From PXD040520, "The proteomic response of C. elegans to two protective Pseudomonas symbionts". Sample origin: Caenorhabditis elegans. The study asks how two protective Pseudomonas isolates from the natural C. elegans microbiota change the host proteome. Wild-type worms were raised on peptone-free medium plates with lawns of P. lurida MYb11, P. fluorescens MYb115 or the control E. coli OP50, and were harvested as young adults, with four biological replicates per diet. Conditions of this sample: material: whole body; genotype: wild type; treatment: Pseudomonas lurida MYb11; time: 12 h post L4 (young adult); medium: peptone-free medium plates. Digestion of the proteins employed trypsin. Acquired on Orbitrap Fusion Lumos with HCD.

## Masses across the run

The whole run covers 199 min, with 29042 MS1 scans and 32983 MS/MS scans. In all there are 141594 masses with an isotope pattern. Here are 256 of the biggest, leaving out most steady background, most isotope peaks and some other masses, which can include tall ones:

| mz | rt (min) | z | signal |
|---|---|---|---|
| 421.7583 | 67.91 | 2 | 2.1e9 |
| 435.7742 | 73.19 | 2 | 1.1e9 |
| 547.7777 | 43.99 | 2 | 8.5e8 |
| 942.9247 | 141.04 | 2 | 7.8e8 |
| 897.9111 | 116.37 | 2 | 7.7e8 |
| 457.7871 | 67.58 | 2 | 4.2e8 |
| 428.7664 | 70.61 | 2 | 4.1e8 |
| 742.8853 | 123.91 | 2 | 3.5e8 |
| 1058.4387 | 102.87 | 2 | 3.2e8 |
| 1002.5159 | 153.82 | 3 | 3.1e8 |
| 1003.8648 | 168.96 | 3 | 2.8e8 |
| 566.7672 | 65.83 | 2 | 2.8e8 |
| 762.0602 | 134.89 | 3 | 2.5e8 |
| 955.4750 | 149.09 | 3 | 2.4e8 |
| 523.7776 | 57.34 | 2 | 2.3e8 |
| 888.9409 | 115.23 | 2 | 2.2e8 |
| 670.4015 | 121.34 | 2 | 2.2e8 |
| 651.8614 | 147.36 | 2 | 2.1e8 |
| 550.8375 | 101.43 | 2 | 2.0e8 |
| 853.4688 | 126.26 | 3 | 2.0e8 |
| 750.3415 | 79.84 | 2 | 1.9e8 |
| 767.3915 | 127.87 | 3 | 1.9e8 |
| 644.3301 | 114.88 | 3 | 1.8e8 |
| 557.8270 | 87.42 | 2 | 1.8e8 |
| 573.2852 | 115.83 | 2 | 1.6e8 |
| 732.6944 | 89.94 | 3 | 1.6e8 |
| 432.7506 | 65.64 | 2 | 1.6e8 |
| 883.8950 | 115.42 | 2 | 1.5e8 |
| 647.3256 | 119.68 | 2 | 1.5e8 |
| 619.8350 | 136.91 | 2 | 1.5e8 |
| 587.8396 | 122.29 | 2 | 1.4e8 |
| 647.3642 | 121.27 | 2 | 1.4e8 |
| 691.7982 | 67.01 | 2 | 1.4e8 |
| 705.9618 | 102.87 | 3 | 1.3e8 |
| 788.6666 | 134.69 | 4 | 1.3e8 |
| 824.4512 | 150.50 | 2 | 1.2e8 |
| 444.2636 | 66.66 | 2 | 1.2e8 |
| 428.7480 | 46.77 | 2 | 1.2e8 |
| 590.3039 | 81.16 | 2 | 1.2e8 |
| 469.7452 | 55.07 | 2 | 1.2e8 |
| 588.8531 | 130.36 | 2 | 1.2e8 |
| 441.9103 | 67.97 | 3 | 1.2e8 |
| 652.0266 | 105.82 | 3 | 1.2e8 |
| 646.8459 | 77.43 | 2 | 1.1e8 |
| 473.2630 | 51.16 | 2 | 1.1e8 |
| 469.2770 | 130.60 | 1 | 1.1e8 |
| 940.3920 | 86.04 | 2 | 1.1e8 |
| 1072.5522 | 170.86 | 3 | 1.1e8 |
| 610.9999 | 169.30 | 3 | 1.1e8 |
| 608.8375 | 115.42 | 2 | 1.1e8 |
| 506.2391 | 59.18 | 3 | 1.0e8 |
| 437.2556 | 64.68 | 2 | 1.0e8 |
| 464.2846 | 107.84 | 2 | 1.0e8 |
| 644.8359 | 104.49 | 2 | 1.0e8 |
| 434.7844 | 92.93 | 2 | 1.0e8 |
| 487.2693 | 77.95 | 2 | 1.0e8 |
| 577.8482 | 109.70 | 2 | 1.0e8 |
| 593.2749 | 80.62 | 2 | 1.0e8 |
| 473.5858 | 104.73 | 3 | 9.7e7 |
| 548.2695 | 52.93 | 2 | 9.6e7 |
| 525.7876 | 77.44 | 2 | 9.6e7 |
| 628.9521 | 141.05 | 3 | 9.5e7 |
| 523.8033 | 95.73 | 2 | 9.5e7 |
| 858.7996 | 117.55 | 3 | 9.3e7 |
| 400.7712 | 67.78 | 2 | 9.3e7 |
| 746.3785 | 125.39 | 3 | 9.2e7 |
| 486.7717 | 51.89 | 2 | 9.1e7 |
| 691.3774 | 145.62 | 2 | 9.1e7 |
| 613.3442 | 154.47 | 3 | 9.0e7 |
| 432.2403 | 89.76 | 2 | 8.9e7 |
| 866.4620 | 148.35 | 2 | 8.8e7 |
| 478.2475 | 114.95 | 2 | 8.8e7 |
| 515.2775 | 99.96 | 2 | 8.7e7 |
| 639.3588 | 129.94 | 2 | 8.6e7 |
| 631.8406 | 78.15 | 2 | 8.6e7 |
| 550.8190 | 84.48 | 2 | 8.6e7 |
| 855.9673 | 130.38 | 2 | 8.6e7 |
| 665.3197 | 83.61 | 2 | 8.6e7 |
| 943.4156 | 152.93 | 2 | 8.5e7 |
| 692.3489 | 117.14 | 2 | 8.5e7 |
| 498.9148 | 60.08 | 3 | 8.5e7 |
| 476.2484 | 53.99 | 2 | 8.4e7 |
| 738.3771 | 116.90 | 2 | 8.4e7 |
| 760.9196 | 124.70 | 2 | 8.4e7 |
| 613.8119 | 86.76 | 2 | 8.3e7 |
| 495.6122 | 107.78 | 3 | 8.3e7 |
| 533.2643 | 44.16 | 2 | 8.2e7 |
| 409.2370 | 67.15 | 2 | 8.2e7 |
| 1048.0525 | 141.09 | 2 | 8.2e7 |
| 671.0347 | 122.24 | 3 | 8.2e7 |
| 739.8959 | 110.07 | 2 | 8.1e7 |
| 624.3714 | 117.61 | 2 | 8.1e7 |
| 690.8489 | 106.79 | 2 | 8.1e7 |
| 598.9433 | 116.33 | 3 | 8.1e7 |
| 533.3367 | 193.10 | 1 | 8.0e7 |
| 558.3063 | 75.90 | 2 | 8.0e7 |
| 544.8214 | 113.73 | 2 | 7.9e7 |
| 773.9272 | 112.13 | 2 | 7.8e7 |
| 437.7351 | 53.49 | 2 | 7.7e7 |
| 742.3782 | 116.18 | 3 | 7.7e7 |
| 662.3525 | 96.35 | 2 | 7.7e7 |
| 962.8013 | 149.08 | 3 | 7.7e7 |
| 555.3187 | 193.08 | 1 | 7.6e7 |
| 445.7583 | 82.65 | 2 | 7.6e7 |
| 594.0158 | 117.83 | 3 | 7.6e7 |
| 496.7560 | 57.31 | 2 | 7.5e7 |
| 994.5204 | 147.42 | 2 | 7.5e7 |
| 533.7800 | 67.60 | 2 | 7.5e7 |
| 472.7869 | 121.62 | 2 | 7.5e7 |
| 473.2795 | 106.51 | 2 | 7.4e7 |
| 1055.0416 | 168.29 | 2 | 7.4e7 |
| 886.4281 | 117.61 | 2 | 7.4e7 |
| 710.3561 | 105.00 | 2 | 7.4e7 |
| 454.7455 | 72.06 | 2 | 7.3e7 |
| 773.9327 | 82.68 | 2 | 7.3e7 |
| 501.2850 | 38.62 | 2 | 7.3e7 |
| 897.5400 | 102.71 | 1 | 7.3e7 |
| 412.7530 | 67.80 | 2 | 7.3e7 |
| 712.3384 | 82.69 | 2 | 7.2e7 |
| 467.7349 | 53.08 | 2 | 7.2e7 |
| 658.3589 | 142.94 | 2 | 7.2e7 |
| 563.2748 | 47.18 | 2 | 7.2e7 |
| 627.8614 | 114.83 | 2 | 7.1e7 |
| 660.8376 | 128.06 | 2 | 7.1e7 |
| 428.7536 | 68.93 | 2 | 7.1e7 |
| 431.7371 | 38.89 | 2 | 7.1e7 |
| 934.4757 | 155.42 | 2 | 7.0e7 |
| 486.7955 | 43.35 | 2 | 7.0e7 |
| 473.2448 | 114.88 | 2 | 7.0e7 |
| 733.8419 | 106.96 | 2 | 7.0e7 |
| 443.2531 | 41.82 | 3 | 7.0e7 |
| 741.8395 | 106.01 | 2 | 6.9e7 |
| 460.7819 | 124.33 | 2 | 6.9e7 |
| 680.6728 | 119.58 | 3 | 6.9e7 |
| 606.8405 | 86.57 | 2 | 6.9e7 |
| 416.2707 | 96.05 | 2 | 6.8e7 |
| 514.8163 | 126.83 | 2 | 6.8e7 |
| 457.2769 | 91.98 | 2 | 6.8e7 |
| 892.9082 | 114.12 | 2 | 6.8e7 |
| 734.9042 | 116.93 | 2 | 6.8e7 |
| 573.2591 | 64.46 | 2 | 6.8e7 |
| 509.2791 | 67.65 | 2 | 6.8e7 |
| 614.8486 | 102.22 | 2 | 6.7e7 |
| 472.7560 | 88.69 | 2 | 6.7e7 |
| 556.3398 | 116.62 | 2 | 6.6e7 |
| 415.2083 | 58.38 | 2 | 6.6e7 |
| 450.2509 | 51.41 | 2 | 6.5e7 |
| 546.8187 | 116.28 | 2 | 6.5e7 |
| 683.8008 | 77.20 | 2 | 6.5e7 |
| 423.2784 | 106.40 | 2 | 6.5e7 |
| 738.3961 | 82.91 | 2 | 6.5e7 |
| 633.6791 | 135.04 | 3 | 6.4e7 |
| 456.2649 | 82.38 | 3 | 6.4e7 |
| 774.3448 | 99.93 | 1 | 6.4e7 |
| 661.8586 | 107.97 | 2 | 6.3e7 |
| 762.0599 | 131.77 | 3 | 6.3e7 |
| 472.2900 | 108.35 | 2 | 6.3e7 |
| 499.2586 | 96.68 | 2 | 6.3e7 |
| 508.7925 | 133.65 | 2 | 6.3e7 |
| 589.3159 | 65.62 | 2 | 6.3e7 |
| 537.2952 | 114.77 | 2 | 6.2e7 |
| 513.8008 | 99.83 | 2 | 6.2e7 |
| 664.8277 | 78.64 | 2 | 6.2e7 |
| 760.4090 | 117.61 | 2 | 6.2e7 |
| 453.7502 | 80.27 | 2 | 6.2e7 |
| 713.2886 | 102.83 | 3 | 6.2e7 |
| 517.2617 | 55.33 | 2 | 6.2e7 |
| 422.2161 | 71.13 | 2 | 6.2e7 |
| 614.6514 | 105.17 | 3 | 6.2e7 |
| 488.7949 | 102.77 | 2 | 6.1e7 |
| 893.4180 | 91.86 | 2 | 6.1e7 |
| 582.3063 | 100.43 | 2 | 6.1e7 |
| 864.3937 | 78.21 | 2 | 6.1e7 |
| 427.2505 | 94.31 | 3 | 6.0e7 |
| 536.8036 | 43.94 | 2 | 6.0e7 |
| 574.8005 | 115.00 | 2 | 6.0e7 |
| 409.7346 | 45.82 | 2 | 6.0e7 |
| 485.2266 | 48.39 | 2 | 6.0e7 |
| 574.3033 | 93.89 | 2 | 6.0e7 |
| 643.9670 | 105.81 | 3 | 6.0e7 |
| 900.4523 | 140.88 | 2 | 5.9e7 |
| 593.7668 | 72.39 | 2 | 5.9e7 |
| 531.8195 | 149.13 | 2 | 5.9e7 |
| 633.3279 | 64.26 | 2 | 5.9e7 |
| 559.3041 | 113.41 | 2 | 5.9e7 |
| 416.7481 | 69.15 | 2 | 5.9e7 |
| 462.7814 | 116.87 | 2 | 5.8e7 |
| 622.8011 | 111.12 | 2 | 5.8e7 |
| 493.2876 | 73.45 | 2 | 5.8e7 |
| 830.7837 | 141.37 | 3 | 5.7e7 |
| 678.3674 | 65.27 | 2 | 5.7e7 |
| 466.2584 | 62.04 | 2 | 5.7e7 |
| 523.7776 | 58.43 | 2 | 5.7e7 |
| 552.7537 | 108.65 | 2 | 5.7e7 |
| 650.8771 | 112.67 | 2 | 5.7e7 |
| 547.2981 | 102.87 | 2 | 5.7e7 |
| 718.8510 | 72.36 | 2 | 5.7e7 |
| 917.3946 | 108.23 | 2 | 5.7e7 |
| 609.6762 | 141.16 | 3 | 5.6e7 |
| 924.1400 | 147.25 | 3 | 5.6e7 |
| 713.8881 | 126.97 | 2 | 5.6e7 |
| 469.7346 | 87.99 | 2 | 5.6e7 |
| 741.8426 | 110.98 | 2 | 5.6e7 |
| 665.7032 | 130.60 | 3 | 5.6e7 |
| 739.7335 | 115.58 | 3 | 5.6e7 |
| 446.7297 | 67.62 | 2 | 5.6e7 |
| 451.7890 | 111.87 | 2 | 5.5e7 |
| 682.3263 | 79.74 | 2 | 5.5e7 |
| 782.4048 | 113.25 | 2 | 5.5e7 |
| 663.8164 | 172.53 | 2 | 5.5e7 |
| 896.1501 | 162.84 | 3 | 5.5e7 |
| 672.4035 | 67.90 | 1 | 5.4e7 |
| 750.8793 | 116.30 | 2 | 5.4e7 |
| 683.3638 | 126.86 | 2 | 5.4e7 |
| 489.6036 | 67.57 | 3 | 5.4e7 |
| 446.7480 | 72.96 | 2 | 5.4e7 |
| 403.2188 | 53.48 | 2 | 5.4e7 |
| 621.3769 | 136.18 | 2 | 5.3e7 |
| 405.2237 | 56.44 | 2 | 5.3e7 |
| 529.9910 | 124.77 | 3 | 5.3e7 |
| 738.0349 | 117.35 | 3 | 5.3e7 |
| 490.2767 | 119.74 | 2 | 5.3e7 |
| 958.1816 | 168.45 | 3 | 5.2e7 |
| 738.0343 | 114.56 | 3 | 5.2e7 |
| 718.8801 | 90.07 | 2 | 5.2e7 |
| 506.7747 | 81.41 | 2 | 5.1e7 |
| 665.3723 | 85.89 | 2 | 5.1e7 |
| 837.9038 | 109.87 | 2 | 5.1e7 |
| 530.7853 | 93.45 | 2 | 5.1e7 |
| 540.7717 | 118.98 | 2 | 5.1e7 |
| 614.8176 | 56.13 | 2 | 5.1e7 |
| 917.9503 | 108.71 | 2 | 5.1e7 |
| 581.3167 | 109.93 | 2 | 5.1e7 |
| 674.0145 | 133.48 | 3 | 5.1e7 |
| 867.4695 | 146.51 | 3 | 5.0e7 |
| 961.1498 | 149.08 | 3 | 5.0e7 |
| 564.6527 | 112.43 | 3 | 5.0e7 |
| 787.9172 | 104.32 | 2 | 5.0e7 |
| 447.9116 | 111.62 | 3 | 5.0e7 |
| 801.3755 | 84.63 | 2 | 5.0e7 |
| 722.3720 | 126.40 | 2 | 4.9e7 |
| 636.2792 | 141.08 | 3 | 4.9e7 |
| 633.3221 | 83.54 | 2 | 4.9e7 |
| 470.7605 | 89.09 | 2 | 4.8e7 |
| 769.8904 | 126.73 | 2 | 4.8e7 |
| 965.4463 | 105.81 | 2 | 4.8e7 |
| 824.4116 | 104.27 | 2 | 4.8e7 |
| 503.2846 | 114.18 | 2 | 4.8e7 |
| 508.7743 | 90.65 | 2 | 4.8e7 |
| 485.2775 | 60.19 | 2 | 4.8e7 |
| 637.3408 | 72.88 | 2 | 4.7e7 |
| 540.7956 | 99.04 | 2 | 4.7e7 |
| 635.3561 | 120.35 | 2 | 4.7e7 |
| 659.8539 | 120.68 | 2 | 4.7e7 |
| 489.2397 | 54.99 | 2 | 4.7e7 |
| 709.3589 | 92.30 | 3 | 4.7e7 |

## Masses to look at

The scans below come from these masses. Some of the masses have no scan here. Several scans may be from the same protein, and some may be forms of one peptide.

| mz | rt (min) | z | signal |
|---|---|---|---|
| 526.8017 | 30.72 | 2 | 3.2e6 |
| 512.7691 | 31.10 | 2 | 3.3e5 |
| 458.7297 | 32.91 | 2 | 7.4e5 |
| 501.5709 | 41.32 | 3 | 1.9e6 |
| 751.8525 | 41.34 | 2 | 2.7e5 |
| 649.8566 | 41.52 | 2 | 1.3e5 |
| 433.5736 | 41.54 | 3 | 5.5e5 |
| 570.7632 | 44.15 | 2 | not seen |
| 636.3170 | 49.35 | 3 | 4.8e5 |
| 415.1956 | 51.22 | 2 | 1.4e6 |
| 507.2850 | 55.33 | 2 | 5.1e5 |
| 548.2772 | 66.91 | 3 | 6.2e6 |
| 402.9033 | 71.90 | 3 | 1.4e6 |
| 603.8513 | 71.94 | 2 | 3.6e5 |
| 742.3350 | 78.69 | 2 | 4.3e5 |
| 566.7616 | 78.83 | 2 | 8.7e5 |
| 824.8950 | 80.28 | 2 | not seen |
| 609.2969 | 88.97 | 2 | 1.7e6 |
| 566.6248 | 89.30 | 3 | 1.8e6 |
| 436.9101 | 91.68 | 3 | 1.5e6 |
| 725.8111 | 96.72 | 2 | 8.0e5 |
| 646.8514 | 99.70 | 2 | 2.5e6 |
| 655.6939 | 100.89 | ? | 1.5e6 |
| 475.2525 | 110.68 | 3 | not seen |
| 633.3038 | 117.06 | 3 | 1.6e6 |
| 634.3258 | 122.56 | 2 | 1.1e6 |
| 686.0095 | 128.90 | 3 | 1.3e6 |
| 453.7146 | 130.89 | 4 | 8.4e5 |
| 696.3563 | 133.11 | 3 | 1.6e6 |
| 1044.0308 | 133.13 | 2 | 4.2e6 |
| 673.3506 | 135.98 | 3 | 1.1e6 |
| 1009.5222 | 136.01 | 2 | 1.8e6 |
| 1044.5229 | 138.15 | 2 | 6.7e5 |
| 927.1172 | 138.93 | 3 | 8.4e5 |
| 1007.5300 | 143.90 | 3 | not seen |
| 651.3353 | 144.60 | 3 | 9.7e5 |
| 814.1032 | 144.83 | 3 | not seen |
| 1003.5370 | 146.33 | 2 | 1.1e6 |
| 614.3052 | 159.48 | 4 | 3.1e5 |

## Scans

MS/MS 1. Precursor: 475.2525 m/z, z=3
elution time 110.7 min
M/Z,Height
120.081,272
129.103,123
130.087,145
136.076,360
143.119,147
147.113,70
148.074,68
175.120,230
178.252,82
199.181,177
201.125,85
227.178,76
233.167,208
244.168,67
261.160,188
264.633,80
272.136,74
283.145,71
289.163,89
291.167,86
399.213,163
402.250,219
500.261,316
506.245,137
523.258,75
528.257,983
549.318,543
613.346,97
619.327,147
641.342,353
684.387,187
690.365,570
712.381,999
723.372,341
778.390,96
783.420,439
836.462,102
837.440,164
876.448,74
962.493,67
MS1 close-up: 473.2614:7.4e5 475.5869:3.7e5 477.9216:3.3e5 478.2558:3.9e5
Ions assigned: F immonium = 120.081 | Y immonium = 136.076 | y1 = 175.120 | internal-FL-CO = 233.167 | internal-FL = 261.160 | b5 2+ = 264.633 | y2-NH3 = 272.136 | y2 = 289.163 | b4 = 399.213 | y3 = 402.250 | a5 = 500.261 | b5 = 528.257 | y4 = 549.318 | a6 = 613.346 | b6 = 641.342 | a7 = 684.387 | b7 = 712.381 | y6 = 783.420
Best match: RGANELAYFLNR
Chance of being right: 0.99
From: RNA helicase (vbh-1, Q65XX1)

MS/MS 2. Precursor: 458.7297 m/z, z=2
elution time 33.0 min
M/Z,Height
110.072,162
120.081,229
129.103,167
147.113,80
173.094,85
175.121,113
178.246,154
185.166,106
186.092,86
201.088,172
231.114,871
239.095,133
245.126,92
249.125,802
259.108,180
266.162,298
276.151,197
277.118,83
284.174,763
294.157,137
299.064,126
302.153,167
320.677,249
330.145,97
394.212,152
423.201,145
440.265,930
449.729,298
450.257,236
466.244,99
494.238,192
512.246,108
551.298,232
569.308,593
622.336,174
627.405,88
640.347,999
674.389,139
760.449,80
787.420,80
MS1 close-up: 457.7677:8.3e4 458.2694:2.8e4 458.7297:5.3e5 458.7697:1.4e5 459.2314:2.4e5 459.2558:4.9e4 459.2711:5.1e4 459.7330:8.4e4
Ions assigned: H immonium = 110.072 | F immonium = 120.081 | y1-H2O = 129.103 | y1 = 147.113 | internal-AE-CO = 173.094 | internal-AE = 201.088 | a2 = 249.125 | b2-H2O = 259.108 | y2-H2O = 266.162 | y5-H2O 2+ = 276.151 | b2 = 277.118 | y2 = 284.174 | internal-GVH = 294.157 | y6 2+ = 320.677 | b3-H2O = 330.145 | y7 2+ = 394.212 | internal-EGVH = 423.201 | y4 = 440.265 | prec-H2O 2+ = 449.729 | y5-H2O = 551.298 | y5 = 569.308 | y6-H2O = 622.336 | y6 = 640.347 | y7 = 787.420
Best match: EFAEGVHK
Chance of being right: 0.99
From: Bifunctional glyoxylate cycle protein (icl-1, Q10663)

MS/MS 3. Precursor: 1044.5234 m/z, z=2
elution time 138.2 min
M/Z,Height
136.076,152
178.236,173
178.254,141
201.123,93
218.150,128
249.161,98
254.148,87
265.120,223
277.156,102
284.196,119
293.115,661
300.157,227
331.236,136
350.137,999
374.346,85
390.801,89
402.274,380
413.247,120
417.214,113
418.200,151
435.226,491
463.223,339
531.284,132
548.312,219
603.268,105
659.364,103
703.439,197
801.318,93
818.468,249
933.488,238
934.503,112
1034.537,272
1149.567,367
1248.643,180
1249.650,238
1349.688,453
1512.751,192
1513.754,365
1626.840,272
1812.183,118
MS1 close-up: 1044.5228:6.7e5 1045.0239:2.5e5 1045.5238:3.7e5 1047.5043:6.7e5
Ions assigned: Y immonium = 136.076 | y2-NH3 = 201.123 | y2 = 218.150 | internal-LY-CO = 249.161 | a2 = 265.120 | internal-LY = 277.156 | internal-GIL = 284.196 | b2 = 293.115 | internal-EGI = 300.157 | y3 = 331.236 | b3 = 350.137 | y4 = 402.274 | a4 = 435.226 | b4 = 463.223 | y7 = 703.439 | y8 = 818.468 | y9 = 933.488 | y10 = 1034.537 | y11 = 1149.567 | y12 = 1248.643 | y12 13C = 1249.650 | y13 = 1349.688 | y14 = 1512.751
Best match: YEGILYTVDTN(+0.98)DSTIALAK
Chance of being right: 0.99
From: Protein LSM14 homolog car-1 (car-1, Q9XW17)

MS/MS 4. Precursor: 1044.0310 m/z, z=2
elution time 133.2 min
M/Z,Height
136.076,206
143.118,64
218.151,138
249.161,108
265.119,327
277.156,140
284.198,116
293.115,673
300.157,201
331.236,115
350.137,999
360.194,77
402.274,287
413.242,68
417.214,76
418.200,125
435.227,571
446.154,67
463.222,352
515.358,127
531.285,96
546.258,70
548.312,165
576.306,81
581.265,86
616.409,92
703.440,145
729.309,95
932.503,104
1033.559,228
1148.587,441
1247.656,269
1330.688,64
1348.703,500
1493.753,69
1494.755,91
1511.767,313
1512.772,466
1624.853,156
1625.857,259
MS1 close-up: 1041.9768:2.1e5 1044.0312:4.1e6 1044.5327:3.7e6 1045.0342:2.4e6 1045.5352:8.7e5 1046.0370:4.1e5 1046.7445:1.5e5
Against scan 3, this peptide measures about 0.98 Da lighter. Shared peaks include scan 3's b2, b3, b4, y2, y3, y4 and y7. Moved by the same mass: that scan's y9 to 932.503, y10 to 1033.559, y11 to 1148.587, y12 to 1247.656, y13 to 1348.703.
Ions assigned: Y immonium = 136.076 | y2 = 218.151 | internal-LY-CO = 249.161 | a2 = 265.119 | internal-LY = 277.156 | internal-GIL = 284.198 | b2 = 293.115 | internal-EGI = 300.157 | y3 = 331.236 | b3 = 350.137 | y4 = 402.274 | internal-EGIL = 413.242 | a4 = 435.227 | internal-DTND = 446.154 | b4 = 463.222 | y5 = 515.358 | a5 = 548.312 | b5 = 576.306 | y6 = 616.409 | y7 = 703.440 | y9 = 932.503 | y10 = 1033.559 | y11 = 1148.587 | y12 = 1247.656 | y13-H2O = 1330.688 | y13 = 1348.703 | y14-H2O = 1493.753 | y14-H2O 13C = 1494.755 | y14 = 1511.767 | y14 13C = 1512.772 | y15 = 1624.853 | y15 13C = 1625.857
Best match: YEGILYTVDTNDSTIALAK
Chance of being right: 0.99
From: Protein LSM14 homolog car-1 (car-1, Q9XW17)

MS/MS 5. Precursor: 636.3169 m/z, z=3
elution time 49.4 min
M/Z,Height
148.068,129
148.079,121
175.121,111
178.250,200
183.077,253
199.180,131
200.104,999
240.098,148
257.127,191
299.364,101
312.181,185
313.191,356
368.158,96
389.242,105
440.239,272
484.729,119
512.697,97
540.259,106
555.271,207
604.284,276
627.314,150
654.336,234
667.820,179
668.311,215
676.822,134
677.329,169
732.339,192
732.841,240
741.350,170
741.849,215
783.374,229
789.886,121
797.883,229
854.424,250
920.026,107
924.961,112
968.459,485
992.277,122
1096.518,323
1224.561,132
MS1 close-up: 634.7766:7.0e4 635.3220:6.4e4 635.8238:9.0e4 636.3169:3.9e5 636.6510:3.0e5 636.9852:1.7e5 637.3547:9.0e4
Ions assigned: y2-NH3 2+ = 148.079 | y1 = 175.121 | b2-NH3 = 183.077 | b2 = 200.104 | internal-QQ = 257.127 | y2 = 312.181 | b3 = 313.191 | y3 = 440.239 | y8 2+ = 484.729 | y9-NH3 2+ = 540.259 | y4 = 555.271 | y10-NH3 2+ = 604.284 | y5 = 654.336 | y11-H2O 2+ = 667.820 | y11-NH3 2+ = 668.311 | y11 2+ = 676.822 | y11 2+ 13C = 677.329 | y12-H2O 2+ = 732.339 | y12-NH3 2+ = 732.841 | y12 2+ = 741.350 | y12 2+ 13C = 741.849 | y6 = 783.374 | y13 2+ = 797.883 | y14 2+ = 854.424 | y8 = 968.459 | y9 = 1096.518 | y10 = 1224.561
Best match: AQIIEQQQGQEVDQHR
Chance of being right: 0.99
From: TAil-Anchored Protein (taap-1, Q21525)

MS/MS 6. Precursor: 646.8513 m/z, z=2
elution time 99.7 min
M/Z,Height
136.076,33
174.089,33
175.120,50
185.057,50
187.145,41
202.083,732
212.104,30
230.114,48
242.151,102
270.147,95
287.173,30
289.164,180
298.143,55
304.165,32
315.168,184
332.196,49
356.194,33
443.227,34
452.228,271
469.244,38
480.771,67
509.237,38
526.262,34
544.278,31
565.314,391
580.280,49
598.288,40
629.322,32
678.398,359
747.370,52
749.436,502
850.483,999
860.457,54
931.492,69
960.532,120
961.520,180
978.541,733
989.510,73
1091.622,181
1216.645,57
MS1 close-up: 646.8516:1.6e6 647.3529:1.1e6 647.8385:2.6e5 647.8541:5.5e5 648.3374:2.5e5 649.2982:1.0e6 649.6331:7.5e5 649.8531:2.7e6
Ions assigned: Y immonium = 136.076 | a2 = 174.089 | y1 = 175.120 | b2-NH3 = 185.057 | b2 = 202.083 | internal-QT-H2O = 212.104 | internal-QT = 230.114 | internal-IQ = 242.151 | a3 = 287.173 | y3 = 289.164 | b3-NH3 = 298.143 | b3 = 315.168 | internal-NIQ = 356.194 | b4 = 443.227 | y4 = 452.228 | y9-H2O 2+ = 480.771 | b5-H2O = 526.262 | b5 = 544.278 | y5 = 565.314 | b6-NH3 = 598.288 | y6 = 678.398 | y7 = 749.436 | y8 = 850.483 | y9-H2O = 960.532 | y9-NH3 = 961.520 | y9 = 978.541 | y10 = 1091.622
Best match: SNIQTAILYGGR
Chance of being right: 0.99
From: RNA helicase (vbh-1, Q65XX1)

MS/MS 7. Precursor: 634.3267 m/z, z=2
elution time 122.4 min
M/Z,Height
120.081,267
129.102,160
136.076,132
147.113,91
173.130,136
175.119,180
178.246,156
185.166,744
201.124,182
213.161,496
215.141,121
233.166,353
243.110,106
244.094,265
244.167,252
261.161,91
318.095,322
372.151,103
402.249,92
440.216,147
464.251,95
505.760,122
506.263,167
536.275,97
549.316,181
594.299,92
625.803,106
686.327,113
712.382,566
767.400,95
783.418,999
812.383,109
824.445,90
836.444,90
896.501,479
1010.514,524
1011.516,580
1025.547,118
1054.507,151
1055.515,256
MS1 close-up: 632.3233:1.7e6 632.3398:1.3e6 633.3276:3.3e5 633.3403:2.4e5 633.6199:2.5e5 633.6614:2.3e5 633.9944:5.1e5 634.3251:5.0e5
Relative to scan 1, this peptide measures about 156.10 Da lighter. Shared peaks include that scan's y1, y3, y4 and y6. Shifted by that mass: that scan's b4 to 243.110 (b3 here), b5 to 372.151 (b4 here).
Ions assigned: F immonium = 120.081 | Y immonium = 136.076 | y1 = 175.119 | b3 = 243.110 | b4 = 372.151 | y3 = 402.249 | y4 = 549.316 | y5 = 712.382 | y6 = 783.418 | y7 = 896.501 | y8 = 1025.547
Best match: GANELAYFLNR
Chance of being right: 0.99
From: RNA helicase (vbh-1, Q65XX1)

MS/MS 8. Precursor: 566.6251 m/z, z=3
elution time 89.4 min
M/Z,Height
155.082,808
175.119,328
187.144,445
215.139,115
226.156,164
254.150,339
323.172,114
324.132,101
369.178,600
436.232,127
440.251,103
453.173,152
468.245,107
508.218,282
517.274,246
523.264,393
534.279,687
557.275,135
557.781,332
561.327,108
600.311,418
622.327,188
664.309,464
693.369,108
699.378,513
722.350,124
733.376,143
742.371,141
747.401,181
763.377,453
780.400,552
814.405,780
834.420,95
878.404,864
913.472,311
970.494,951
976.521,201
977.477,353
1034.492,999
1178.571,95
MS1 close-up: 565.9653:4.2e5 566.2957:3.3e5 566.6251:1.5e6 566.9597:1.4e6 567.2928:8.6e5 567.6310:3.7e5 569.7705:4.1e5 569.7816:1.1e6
Ions assigned: y1 = 175.119 | a2 = 187.144 | b2 = 215.139 | y3 = 436.232 | internal-PAHSD = 508.218 | y4 = 523.264 | y5 = 622.327 | y6 = 693.369 | b7 = 722.350 | y14 2+ = 742.371 | y7-NH3 = 763.377 | y7 = 780.400 | y9 = 976.521 | y11 = 1178.571
Best match: TLPAHSDPVSAVSFNR
Chance of being right: 0.99
From: WD repeat-containing protein wdr-5.1 (wdr-5.1, Q17963)

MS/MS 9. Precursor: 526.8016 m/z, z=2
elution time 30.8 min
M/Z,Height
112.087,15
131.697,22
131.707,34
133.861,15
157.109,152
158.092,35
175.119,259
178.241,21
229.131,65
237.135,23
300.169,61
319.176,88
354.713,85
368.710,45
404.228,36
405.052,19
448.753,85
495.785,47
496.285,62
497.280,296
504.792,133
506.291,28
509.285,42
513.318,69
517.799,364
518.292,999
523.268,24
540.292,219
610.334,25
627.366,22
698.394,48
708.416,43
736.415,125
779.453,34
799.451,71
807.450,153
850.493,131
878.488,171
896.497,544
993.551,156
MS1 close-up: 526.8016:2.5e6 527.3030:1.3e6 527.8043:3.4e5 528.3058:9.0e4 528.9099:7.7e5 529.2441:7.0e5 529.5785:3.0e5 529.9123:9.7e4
Ions assigned: R-NH3 immonium = 112.087 | y1-H2O = 157.109 | y1-NH3 = 158.092 | y1 = 175.119 | y2-NH3 = 229.131 | b2-NH3 = 237.135 | y3-NH3 = 300.169 | b6 2+ = 319.176 | b7 2+ = 368.710 | b8 2+ = 404.228 | y9 2+ = 448.753 | y5-NH3 = 496.285 | y5 = 513.318 | prec-H2O 2+ = 517.799 | prec-NH3 2+ = 518.292 | b5-NH3 = 523.268 | b5 = 540.292 | y6-NH3 = 610.334 | y6 = 627.366 | y7 = 698.394 | a7 = 708.416 | b7 = 736.415 | a8 = 779.453 | y8 = 799.451 | b8 = 807.450 | a9 = 850.493 | b9 = 878.488 | y9 = 896.497
Best match: RPTANPVAAR
Chance of being right: 0.99
From: Protein LSM14 homolog car-1 (car-1, Q9XW17)

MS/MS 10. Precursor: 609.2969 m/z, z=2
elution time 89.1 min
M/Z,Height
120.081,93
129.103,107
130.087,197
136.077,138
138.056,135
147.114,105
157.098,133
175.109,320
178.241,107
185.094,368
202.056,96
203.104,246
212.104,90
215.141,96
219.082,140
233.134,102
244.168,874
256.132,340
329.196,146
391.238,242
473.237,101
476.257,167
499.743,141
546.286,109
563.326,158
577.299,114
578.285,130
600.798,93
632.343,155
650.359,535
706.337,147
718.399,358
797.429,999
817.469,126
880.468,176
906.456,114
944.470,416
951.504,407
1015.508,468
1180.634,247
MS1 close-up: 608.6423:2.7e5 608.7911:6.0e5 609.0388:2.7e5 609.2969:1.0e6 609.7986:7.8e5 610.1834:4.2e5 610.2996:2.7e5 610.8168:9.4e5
Ions assigned: F immonium = 120.081 | y1-H2O = 129.103 | y1-NH3 = 130.087 | y1 = 147.114 | a2 = 175.109 | b2-H2O = 185.094 | b2 = 203.104 | internal-AM(+15.99) = 219.082 | y2 = 244.168 | b3-H2O = 256.132 | y3 = 391.238 | y9-NH3 2+ = 499.743 | y5 = 563.326 | prec-NH3 2+ = 600.798 | y6-H2O = 632.343 | y6 = 650.359 | y7 = 797.429 | y8-CH4SO = 880.468 | y8 = 944.470 | y9-CH4SO = 951.504 | y9 = 1015.508
Best match: TTAM(+15.99)FSATFPK
Chance of being right: 0.99
From: RNA helicase (vbh-1, Q65XX1)

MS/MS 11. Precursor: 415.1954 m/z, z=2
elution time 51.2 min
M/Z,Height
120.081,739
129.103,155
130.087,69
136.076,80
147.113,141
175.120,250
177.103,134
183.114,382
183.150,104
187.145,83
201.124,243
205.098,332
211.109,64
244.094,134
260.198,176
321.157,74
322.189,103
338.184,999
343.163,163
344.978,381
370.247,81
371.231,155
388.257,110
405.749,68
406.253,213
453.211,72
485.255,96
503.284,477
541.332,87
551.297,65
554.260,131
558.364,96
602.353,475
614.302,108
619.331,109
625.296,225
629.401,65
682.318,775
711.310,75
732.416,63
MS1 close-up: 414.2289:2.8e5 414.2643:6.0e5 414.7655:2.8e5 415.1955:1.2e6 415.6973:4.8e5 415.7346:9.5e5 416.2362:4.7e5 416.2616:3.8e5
Ions assigned: F immonium = 120.081 | Y immonium = 136.076 | y1 = 175.120 | a2 = 177.103 | b2 = 205.098 | y2-NH3 = 321.157 | y2 = 338.184 | y3 = 453.211 | y4 = 554.260 | y5 = 625.296 | y6 = 682.318
Best match: FGATDYR
Chance of being right: 0.99
From: RNA helicase (vbh-1, Q65XX1)

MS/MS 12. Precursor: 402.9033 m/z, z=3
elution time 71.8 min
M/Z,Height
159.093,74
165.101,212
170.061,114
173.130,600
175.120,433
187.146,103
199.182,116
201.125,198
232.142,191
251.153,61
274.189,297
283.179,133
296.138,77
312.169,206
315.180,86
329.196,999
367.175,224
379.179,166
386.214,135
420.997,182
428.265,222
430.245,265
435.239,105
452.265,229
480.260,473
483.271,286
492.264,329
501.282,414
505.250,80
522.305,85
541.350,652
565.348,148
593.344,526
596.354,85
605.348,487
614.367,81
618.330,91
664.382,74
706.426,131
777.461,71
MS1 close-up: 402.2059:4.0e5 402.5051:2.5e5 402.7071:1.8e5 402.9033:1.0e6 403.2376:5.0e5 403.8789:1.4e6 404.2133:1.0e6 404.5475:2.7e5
Ions assigned: y3 2+ = 165.101 | y1 = 175.120 | y2 = 232.142 | internal-HI = 251.153 | internal-GTH = 296.138 | y3-NH3 = 312.169 | y3 = 329.196 | b4 = 367.175 | y4 = 430.245 | a5 = 452.265 | b5 = 480.260 | y5-H2O = 483.271 | y5 = 501.282 | a6 = 565.348 | b6 = 593.344 | y6-H2O = 596.354 | y6 = 614.367 | b7 = 706.426 | b8 = 777.461
Best match: AGTHILIATPGR
Chance of being right: 0.99
From: RNA helicase (vbh-1, Q65XX1)

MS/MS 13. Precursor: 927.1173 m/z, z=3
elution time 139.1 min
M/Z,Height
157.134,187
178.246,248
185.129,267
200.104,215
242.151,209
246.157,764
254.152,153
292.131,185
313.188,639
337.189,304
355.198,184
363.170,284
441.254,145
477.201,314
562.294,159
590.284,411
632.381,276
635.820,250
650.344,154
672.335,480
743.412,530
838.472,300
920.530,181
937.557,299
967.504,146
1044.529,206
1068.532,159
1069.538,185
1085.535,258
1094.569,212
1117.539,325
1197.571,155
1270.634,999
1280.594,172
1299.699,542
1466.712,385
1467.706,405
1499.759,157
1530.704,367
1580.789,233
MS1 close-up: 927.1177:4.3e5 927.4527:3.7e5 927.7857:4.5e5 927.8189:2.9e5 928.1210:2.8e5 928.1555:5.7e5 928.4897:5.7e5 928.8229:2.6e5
Ions assigned: a2 = 157.134 | b2 = 185.129 | y2 = 246.157 | b3 = 313.188 | internal-QYA = 363.170 | internal-PYTD = 477.201 | y11-H2O 2+ = 590.284 | y7 = 743.412 | y9 = 967.504 | y10 = 1068.532 | y10 13C = 1069.538 | y11 = 1197.571 | y13-CH4SO = 1466.712 | y13-CH4SO 13C = 1467.706 | y13 = 1530.704
Best match: AIQYAPYTDLIWM(+15.99)ETSHPTIADAR
Chance of being right: 0.90
From: Bifunctional glyoxylate cycle protein (icl-1, Q10663)

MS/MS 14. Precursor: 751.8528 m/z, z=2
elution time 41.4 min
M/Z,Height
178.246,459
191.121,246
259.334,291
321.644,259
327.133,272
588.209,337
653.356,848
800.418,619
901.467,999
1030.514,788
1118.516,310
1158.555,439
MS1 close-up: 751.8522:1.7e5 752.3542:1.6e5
Ions assigned: b3-H2O = 327.133 | y6 = 653.356 | y7 = 800.418 | y8 = 901.467 | y9 = 1030.514 | y10 = 1158.555
Best match: ETNQETFGHNAVR
Chance of being right: 0.90
From: Protein LSM14 homolog car-1 (car-1, Q9XW17)

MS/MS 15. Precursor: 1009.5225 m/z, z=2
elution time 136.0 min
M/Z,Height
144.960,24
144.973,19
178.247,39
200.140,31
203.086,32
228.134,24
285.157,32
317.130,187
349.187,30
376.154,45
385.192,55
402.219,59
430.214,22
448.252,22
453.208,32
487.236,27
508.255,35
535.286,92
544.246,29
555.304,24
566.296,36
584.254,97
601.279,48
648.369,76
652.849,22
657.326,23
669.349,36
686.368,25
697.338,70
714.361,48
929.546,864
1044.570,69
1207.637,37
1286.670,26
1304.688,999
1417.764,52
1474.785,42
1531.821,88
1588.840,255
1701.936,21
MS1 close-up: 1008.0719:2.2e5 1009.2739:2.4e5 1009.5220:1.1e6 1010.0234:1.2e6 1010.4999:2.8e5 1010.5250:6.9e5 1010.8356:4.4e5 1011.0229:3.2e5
Ions assigned: internal-NI-CO = 200.140 | b2 = 203.086 | internal-NI = 228.134 | internal-NIG = 285.157 | b3 = 317.130 | y3 = 349.187 | internal-PYD = 376.154 | a4 = 402.219 | b4 = 430.214 | y4 = 448.252 | b5 = 487.236 | y5 = 535.286 | internal-PYDPA = 544.246 | b7-NH3 = 584.254 | b7 = 601.279 | y6 = 648.369 | y12 2+ = 652.849 | internal-PYDPAI = 657.326 | a8 = 686.368 | b8-NH3 = 697.338 | b8 = 714.361 | y9 = 929.546 | y10 = 1044.570 | y11 = 1207.637 | y12-H2O = 1286.670 | y12 = 1304.688 | y13 = 1417.764 | y14 = 1474.785 | y15 = 1531.821 | y16 = 1588.840 | y17 = 1701.936
Best match: MANIGGGLPYDPAIISVSSR
Chance of being right: 0.99
From: Protein LSM14 homolog car-1 (car-1, Q9XW17)

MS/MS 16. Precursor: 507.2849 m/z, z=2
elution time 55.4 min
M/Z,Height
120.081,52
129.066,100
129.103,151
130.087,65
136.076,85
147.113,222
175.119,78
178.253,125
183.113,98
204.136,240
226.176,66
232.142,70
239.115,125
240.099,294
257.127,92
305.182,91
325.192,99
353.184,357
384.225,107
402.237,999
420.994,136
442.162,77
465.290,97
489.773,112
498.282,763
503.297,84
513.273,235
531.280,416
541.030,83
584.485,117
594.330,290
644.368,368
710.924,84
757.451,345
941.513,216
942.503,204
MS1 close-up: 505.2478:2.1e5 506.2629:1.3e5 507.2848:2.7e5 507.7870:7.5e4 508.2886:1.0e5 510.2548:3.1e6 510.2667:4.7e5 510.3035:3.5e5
Ions assigned: y1-H2O = 129.103 | y1-NH3 = 130.087 | y1 = 147.113 | y2 = 204.136 | b2-H2O = 239.115 | b2-NH3 = 240.099 | b2 = 257.127 | y3 = 305.182 | b3-NH3 = 353.184 | y4-H2O = 384.225 | y4 = 402.237 | b4-H2O = 465.290 | prec-H2O 2+ = 498.282 | y5-H2O = 513.273 | y5 = 531.280 | b5-H2O = 594.330 | y6 = 644.368 | y7 = 757.451
Best match: QQLLEPTGK
Chance of being right: 0.99
From: Uncharacterized GTP-binding protein C02F5.3 (C02F5.3, P34280)

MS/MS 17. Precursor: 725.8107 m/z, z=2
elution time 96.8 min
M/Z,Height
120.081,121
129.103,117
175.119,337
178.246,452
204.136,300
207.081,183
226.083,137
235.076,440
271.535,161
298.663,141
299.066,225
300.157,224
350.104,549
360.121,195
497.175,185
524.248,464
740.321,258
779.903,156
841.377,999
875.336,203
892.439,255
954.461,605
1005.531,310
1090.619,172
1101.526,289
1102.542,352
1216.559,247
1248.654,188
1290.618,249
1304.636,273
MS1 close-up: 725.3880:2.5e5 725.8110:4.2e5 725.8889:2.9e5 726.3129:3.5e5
Ions assigned: F immonium = 120.081 | y1 = 175.119 | a2 = 207.081 | b2 = 235.076 | b3 = 350.104 | b4 = 497.175 | y4 = 524.248 | y6 = 740.321 | y7 = 841.377 | y8 = 954.461 | y9 = 1101.526 | y10 = 1216.559
Best match: M(+15.99)SDFLTTDAYDR
Chance of being right: 0.99
From: Bifunctional glyoxylate cycle protein (icl-1, Q10663)

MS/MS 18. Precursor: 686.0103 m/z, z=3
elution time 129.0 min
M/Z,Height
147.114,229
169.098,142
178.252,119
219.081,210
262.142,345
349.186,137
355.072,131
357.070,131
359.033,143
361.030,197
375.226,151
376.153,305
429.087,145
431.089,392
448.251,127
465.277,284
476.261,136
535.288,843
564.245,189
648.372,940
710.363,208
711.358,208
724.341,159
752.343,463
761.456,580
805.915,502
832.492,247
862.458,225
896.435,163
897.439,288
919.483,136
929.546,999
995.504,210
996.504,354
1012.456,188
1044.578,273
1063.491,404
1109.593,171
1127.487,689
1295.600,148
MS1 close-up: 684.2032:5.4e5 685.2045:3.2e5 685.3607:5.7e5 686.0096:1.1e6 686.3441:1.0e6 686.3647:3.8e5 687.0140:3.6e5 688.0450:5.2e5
Ions assigned: none made
Best match: unidentified

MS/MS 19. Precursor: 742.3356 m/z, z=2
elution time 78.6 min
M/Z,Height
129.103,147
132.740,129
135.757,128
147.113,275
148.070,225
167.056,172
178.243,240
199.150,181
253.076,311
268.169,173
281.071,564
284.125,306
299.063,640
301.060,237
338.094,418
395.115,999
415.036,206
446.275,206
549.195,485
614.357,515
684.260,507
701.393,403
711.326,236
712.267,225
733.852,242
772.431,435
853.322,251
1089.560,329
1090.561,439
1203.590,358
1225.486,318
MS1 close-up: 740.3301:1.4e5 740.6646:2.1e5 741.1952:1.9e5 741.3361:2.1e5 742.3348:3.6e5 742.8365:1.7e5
Ions assigned: y1-H2O = 129.103 | y1 = 147.113 | a2 = 253.076 | b2 = 281.071 | internal-PAD = 284.125 | b3 = 338.094 | b4 = 395.115 | b6 = 549.195 | y6 = 614.357 | a7 = 684.260 | y7 = 701.393 | b7 = 712.267 | y8 = 772.431 | y11 = 1089.560 | y11 13C = 1090.561 | y13 = 1203.590
Best match: C(+39.99)HGGPGYASPADAIK
Chance of being right: 0.75
From: Methanethiol oxidase (semo-1, Q9XXF9), if the peptide is right

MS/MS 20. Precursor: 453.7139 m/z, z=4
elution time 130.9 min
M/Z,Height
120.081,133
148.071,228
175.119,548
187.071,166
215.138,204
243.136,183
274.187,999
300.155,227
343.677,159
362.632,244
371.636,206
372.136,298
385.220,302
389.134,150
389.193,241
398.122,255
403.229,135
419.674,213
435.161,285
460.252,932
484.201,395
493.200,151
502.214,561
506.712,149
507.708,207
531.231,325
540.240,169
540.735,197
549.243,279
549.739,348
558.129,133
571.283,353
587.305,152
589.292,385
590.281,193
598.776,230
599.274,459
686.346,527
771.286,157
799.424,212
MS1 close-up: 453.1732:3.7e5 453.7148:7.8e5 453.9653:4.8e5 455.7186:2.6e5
Ions assigned: none made
Best match: no peptide assigned

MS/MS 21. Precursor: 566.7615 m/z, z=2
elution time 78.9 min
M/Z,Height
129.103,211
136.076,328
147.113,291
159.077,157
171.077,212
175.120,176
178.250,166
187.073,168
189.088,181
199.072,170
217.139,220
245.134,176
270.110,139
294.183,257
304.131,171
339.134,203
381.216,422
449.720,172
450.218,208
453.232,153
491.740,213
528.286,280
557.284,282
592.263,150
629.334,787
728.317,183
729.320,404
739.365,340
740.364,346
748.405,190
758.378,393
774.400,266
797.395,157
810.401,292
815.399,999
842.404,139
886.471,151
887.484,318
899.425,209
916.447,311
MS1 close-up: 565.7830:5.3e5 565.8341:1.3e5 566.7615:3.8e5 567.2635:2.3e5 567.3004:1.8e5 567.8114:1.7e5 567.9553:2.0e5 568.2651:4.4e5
Ions assigned: y1-H2O = 129.103 | y1 = 147.113 | internal-TG = 159.077 | internal-GE = 187.073 | a2 = 189.088 | b2-H2O = 199.072 | y2 = 294.183 | y3 = 381.216 | y8-H2O 2+ = 449.720 | y8-NH3 2+ = 450.218 | y4 = 528.286 | y5 = 629.334 | y6-H2O = 740.364 | y6 = 758.378 | y7-H2O = 797.395 | y7 = 815.399 | y8-NH3 = 899.425 | y8 = 916.447
Best match: ESTGETFSFK
Chance of being right: 0.99
From: Transmembrane protein 199 (CELE_F09E5.11, Q19259)

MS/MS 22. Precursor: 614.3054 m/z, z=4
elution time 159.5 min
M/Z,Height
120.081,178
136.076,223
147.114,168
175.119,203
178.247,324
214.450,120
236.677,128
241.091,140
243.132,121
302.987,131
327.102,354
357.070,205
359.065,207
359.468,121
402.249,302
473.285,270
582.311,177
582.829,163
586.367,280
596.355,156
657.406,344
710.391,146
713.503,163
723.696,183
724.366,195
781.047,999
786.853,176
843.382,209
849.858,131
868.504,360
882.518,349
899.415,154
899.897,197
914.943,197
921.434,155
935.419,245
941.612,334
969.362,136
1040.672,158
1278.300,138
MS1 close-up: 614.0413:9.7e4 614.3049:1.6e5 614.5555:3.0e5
Ions assigned: none made
Best match: none found

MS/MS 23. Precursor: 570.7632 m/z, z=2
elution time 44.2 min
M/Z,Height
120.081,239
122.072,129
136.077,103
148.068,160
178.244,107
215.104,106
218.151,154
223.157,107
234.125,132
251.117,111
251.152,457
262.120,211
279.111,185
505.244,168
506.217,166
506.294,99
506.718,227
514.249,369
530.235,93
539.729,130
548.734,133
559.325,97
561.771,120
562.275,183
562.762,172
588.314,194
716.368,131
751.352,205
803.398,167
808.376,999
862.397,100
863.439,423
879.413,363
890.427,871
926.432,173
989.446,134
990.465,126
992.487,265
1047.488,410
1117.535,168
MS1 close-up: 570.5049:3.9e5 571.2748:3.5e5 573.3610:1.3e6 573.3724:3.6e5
Ions assigned: F immonium = 120.081 | Y immonium = 136.077 | a3 = 234.125 | b3 = 262.120 | y6 = 751.352 | y7 = 808.376 | y8-NH3 = 862.397 | y8 = 879.413
Best match: GGFAGGYNNQR
Chance of being right: 0.90
From: Protein LSM14 homolog car-1 (car-1, Q9XW17)

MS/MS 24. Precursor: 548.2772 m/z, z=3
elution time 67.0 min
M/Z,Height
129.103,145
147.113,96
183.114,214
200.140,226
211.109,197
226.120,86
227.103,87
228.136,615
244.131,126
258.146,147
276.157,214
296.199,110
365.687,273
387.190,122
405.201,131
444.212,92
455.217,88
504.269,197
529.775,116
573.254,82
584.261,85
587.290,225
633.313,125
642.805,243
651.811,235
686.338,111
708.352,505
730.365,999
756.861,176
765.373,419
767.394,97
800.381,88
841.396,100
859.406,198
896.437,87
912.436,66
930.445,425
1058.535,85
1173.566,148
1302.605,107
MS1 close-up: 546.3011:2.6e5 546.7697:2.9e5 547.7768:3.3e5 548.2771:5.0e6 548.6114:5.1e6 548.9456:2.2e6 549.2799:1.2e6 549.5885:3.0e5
Ions assigned: y1-H2O = 129.103 | y1 = 147.113 | a2 = 200.140 | b2-NH3 = 211.109 | internal-EP = 227.103 | b2 = 228.136 | internal-DK = 244.131 | y2-H2O = 258.146 | y2 = 276.157 | y6 2+ = 365.687 | y3-H2O = 387.190 | y3 = 405.201 | internal-EDKA = 444.212 | internal-EPEV = 455.217 | y4 = 504.269 | y9 2+ = 529.775 | internal-PEVEE = 584.261 | y10 2+ = 587.290 | y5 = 633.313 | y11-H2O 2+ = 642.805 | y11 2+ = 651.811 | y12 2+ = 708.352 | y6 = 730.365 | y13-NH3 2+ = 756.861 | y13 2+ = 765.373 | b7-NH3 = 767.394 | y7-H2O = 841.396 | y7 = 859.406 | b8-NH3 = 896.437 | y8-H2O = 912.436 | y8 = 930.445 | y9 = 1058.535 | y10 = 1173.566 | y11 = 1302.605
Best match: LNIEDKAEPEVEEK
Chance of being right: 0.99
From: Protein LSM14 homolog car-1 (car-1, Q9XW17)

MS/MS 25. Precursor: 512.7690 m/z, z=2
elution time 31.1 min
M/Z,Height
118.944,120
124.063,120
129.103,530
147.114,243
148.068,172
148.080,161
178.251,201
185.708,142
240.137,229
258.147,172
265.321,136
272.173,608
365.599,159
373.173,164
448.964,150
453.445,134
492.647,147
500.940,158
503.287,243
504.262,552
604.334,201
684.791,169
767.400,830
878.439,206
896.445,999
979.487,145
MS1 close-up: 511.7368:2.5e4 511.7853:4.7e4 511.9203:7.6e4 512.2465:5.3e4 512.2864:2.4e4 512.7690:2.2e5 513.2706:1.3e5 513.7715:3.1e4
Ions assigned: y1-H2O = 129.103 | y1 = 147.114 | b2-H2O = 240.137 | b2 = 258.147 | y3-NH3 = 373.173 | y4 = 503.287 | prec-NH3 2+ = 504.262 | y5 = 604.334 | y6 = 767.400 | b7 = 878.439 | y7 = 896.445
Best match: KEYTLNEK
Chance of being right: 0.99
From: Bifunctional glyoxylate cycle protein (icl-1, Q10663)

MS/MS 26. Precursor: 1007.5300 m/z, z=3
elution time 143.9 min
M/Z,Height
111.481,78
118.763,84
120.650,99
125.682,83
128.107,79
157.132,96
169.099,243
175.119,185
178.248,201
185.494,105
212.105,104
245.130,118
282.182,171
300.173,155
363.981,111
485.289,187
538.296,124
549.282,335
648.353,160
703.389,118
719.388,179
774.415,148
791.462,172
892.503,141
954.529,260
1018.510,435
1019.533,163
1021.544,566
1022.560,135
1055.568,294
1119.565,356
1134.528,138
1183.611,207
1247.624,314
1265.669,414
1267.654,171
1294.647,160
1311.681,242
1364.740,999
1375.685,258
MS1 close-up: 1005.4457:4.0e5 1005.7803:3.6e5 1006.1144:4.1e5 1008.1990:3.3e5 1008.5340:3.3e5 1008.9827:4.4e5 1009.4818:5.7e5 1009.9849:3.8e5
Ions assigned: internal-PA = 169.099 | y1 = 175.119 | internal-PF = 245.130 | internal-PAL = 282.182 | b2 = 300.173 | internal-PALGAQ = 538.296 | y4 = 549.282 | y5 = 648.353 | y6 = 719.388 | b6 = 791.462 | b7 = 892.503 | y9 = 1018.510 | b8 = 1021.544 | y10-CH4SO = 1055.568 | y10 = 1119.565 | y11 = 1247.624 | b10 = 1265.669 | y13-CH4SO = 1311.681 | b11 = 1364.740 | y13 = 1375.685
Best match: LWQLLHTEPFVPALGAQTGNQAVQM(+15.99)VR
Chance of being right: 0.99
From: Bifunctional glyoxylate cycle protein (icl-1, Q10663)

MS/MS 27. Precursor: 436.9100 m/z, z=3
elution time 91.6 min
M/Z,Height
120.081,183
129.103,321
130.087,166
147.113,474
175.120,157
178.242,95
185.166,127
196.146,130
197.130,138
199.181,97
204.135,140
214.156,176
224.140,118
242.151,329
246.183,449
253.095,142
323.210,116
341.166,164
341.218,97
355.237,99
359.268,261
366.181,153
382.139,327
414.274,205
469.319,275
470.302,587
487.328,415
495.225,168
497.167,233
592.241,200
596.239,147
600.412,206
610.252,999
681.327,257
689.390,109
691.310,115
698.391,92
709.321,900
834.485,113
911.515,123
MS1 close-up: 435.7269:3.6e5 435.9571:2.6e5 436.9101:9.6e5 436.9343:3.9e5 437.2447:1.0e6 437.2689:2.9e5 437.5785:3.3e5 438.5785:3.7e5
Ions assigned: y1-H2O = 129.103 | y1-NH3 = 130.087 | y1 = 147.113 | internal-IQ-CO = 214.156 | internal-IQ = 242.151 | y2 = 246.183 | internal-DH = 253.095 | internal-IQI = 355.237 | y3 = 359.268 | b3 = 366.181 | internal-DHE = 382.139 | y4-H2O = 469.319 | y4-NH3 = 470.302 | y4 = 487.328 | b4 = 495.225 | internal-DHED = 497.167 | b5-H2O = 592.241 | y5 = 600.412 | b5 = 610.252 | a6 = 681.327 | b6-H2O = 691.310 | b6 = 709.321
Best match: LDHEDVIQIVK
Chance of being right: 0.99
From: Uncharacterized GTP-binding protein C02F5.3 (C02F5.3, P34280)

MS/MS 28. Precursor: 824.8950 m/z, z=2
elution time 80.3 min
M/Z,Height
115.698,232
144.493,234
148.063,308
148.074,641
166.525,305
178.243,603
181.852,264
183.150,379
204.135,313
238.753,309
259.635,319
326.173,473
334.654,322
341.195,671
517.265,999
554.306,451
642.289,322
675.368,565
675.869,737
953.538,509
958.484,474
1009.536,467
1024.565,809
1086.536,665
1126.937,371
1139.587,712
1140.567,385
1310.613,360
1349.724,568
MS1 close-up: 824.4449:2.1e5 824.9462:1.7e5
Ions assigned: y2 = 204.135 | y5 = 517.265 | y9 = 958.484 | y10 = 1086.536
Best match: SGATM(+15.99)VQVNIDPESGK
Chance of being right: 0.90
From: Methanethiol oxidase (semo-1, Q9XXF9)
Likely also present: LGQPLDAGQTLNVHGK, 2+, precursor 824.44. Ions: y3 = 341.195 | y5 = 554.306 | y11 = 1139.587 | y13 = 1349.724

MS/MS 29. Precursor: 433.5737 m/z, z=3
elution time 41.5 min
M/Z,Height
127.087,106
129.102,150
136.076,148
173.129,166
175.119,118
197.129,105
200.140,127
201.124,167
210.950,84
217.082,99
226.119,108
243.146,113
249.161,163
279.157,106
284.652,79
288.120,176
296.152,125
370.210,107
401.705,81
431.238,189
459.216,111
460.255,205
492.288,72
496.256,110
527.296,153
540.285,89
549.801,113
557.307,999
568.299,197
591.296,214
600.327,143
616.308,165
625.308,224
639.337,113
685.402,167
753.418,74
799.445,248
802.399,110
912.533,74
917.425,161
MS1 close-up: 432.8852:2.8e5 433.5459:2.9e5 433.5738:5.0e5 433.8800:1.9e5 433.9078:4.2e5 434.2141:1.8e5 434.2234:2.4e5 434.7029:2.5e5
Ions assigned: a2 = 173.129 | y1 = 175.119 | b2 = 201.124 | internal-TD = 217.082 | internal-NK = 243.146 | y5 2+ = 279.157 | internal-TDA = 288.120 | y4 = 460.255 | y9 2+ = 492.288 | y5-NH3 = 540.285 | y10 2+ = 549.801 | y5 = 557.307 | y11 2+ = 600.327 | y6 = 685.402 | y7 = 799.445 | y8 = 912.533
Best match: VTDALNKPPTSR
Chance of being right: 0.90
From: Proteasomal ubiquitin receptor ADRM1 homolog (rpn-13, Q09289)

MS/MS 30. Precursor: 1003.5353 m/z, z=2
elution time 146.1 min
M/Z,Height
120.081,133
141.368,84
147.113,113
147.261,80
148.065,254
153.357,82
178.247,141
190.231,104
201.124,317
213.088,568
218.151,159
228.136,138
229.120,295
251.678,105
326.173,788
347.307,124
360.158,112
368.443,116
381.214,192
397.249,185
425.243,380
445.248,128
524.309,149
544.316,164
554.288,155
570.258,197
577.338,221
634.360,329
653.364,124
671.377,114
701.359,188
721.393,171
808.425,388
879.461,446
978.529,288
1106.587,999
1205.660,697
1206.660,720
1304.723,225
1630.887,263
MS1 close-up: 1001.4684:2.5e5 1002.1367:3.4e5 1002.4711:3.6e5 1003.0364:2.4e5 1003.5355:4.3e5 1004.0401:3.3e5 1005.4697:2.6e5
Ions assigned: none made
Best match: no reliable match
Several fragments fit a peptide of similar m/z: EVFPDLVVGAVASSGPVYAK, 2+, precursor 1003.04. Ions: y1 = 147.113 | y2 = 218.151 | b2 = 229.120 | y3 = 381.214 | y5 = 577.338 | y6 = 634.360 | y8 = 808.425 | y9 = 879.461 | y10 = 978.529 | y12 = 1106.587 | y13 = 1205.660 | y14 = 1304.723

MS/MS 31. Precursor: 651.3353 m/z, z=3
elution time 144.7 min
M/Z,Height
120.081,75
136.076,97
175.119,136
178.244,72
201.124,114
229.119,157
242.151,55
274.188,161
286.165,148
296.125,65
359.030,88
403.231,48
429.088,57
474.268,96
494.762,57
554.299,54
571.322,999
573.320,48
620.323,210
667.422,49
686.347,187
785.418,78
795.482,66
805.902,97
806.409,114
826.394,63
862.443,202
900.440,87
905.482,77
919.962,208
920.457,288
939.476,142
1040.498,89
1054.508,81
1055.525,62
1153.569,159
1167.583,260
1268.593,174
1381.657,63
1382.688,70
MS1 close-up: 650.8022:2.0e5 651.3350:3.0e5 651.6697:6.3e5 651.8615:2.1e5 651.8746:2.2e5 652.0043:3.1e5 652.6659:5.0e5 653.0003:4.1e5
Ions assigned: F immonium = 120.081 | Y immonium = 136.076 | y1 = 175.119 | a2 = 201.124 | b2 = 229.119 | y2 = 274.188 | y5 2+ = 286.165 | y3 = 403.231 | y4 = 474.268 | y5-NH3 = 554.299 | y5 = 571.322 | y6 = 686.347 | y7 = 785.418 | y13 2+ = 805.902 | y13 2+ 13C = 806.409 | y14 2+ = 862.443 | y8 = 900.440 | b7 = 905.482 | y15 2+ = 919.962 | y15 2+ 13C = 920.457 | b9 = 1167.583
Best match: IDLFRPYFDVDPAEVR
Chance of being right: 0.99
From: Protein YIPF (CELE_Y53C12A.3, O18212)

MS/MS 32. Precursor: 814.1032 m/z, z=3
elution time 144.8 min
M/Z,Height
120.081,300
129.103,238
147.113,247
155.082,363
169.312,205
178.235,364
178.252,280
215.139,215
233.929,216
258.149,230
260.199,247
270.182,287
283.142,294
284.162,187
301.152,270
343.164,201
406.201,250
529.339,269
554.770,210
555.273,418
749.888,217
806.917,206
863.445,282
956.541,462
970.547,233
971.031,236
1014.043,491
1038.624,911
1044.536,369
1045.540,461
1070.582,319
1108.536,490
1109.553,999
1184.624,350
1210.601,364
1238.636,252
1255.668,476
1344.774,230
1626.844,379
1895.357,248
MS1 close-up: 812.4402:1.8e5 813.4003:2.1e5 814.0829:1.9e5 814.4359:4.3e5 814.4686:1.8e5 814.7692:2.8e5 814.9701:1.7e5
Ions assigned: y1-H2O = 129.103 | y1 = 147.113 | b2-H2O = 155.082 | y2 = 260.199 | b3-H2O = 283.142 | b3 = 301.152 | y15 2+ = 863.445 | y8 = 956.541 | y18 2+ = 1014.043 | y9 = 1070.582 | y10 = 1184.624 | y11-NH3 = 1238.636 | y11 = 1255.668 | y14 = 1626.844
Best match: ATQISTLVEEIANNPNLKEDLK
Chance of being right: 0.90
From: 2-(3-amino-3-carboxypropyl)histidine synthase subunit 1 (dph-1, P49958)

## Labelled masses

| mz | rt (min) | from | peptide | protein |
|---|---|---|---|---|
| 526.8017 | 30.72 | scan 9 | RPTANPVAAR | car-1 |
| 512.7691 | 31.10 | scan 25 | KEYTLNEK | icl-1 |
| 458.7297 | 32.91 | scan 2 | EFAEGVHK | icl-1 |
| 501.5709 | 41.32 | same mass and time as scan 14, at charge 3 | ETNQETFGHNAVR | car-1 |
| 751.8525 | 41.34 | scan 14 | ETNQETFGHNAVR | car-1 |
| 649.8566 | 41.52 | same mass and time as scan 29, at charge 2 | VTDALNKPPTSR | rpn-13 |
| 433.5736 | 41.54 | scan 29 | VTDALNKPPTSR | rpn-13 |
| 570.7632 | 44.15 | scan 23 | GGFAGGYNNQR | car-1 |
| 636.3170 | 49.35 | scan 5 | AQIIEQQQGQEVDQHR | taap-1 |
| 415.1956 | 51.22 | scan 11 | FGATDYR | vbh-1 |
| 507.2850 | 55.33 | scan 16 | QQLLEPTGK | C02F5.3 |
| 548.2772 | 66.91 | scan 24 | LNIEDKAEPEVEEK | car-1 |
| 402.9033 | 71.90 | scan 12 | AGTHILIATPGR | vbh-1 |
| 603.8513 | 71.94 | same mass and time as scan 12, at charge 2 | AGTHILIATPGR | vbh-1 |
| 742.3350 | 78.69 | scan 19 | C(+39.99)HGGPGYASPADAIK (uncertain) | semo-1, if the peptide is right |
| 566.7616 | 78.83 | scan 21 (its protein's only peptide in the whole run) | ESTGETFSFK | Transmembrane protein 199 (Q19259) (rests on one peptide) |
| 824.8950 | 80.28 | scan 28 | SGATM(+15.99)VQVNIDPESGK | semo-1 |
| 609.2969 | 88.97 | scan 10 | TTAM(+15.99)FSATFPK | vbh-1 |
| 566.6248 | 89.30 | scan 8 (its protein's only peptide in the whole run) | TLPAHSDPVSAVSFNR | wdr-5.1 (rests on one peptide) |
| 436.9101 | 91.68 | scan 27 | LDHEDVIQIVK | C02F5.3 |
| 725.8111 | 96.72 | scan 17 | M(+15.99)SDFLTTDAYDR | icl-1 |
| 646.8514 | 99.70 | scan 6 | SNIQTAILYGGR | vbh-1 |
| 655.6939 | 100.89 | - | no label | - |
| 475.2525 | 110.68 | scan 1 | RGANELAYFLNR | vbh-1 |
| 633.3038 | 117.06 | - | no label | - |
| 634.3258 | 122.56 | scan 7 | GANELAYFLNR | vbh-1 |
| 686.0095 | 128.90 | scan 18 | no label | - |
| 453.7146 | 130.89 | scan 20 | no label | - |
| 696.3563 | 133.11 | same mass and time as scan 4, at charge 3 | YEGILYTVDTNDSTIALAK | car-1 |
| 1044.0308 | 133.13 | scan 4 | YEGILYTVDTNDSTIALAK | car-1 |
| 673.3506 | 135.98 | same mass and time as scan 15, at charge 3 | MANIGGGLPYDPAIISVSSR | car-1 |
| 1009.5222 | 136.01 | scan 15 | MANIGGGLPYDPAIISVSSR | car-1 |
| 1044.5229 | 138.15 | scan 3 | YEGILYTVDTN(+0.98)DSTIALAK | car-1 |
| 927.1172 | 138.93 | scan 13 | AIQYAPYTDLIWM(+15.99)ETSHPTIADAR | icl-1 |
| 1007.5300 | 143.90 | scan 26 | LWQLLHTEPFVPALGAQTGNQAVQM(+15.99)VR | icl-1 |
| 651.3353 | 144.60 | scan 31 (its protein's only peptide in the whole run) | IDLFRPYFDVDPAEVR | Protein YIPF (O18212) (rests on one peptide) |
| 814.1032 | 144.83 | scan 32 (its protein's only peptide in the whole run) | ATQISTLVEEIANNPNLKEDLK | dph-1 (rests on one peptide) |
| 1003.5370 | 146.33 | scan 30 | no label | - |
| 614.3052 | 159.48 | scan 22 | no label | - |

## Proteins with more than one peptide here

- Scans 1, 6, 7, 10, 11 and 12: 6 peptides of RNA helicase (vbh-1, Q65XX1). These scans cover residues 249-260, 272-283, 333-343, 409-420 and 548-554 of its 660 residues.
- Scans 2, 13, 17, 25 and 26: 5 peptides of Bifunctional glyoxylate cycle protein (icl-1, Q10663). These scans cover residues 53-79, 275-306, 587-594 and 951-962 of its 968 residues.
- Scans 3, 4, 9, 14, 15, 23 and 24: 6 peptides of Protein LSM14 homolog car-1 (car-1, Q9XW17). These scans cover residues 22-40, 49-58, 83-102, 158-168, 210-223 and 261-273 of its 340 residues.
- Scans 16 and 27: 2 peptides of Uncharacterized GTP-binding protein C02F5.3 (C02F5.3, P34280). These scans cover residues 39-47 and 355-365 of its 366 residues.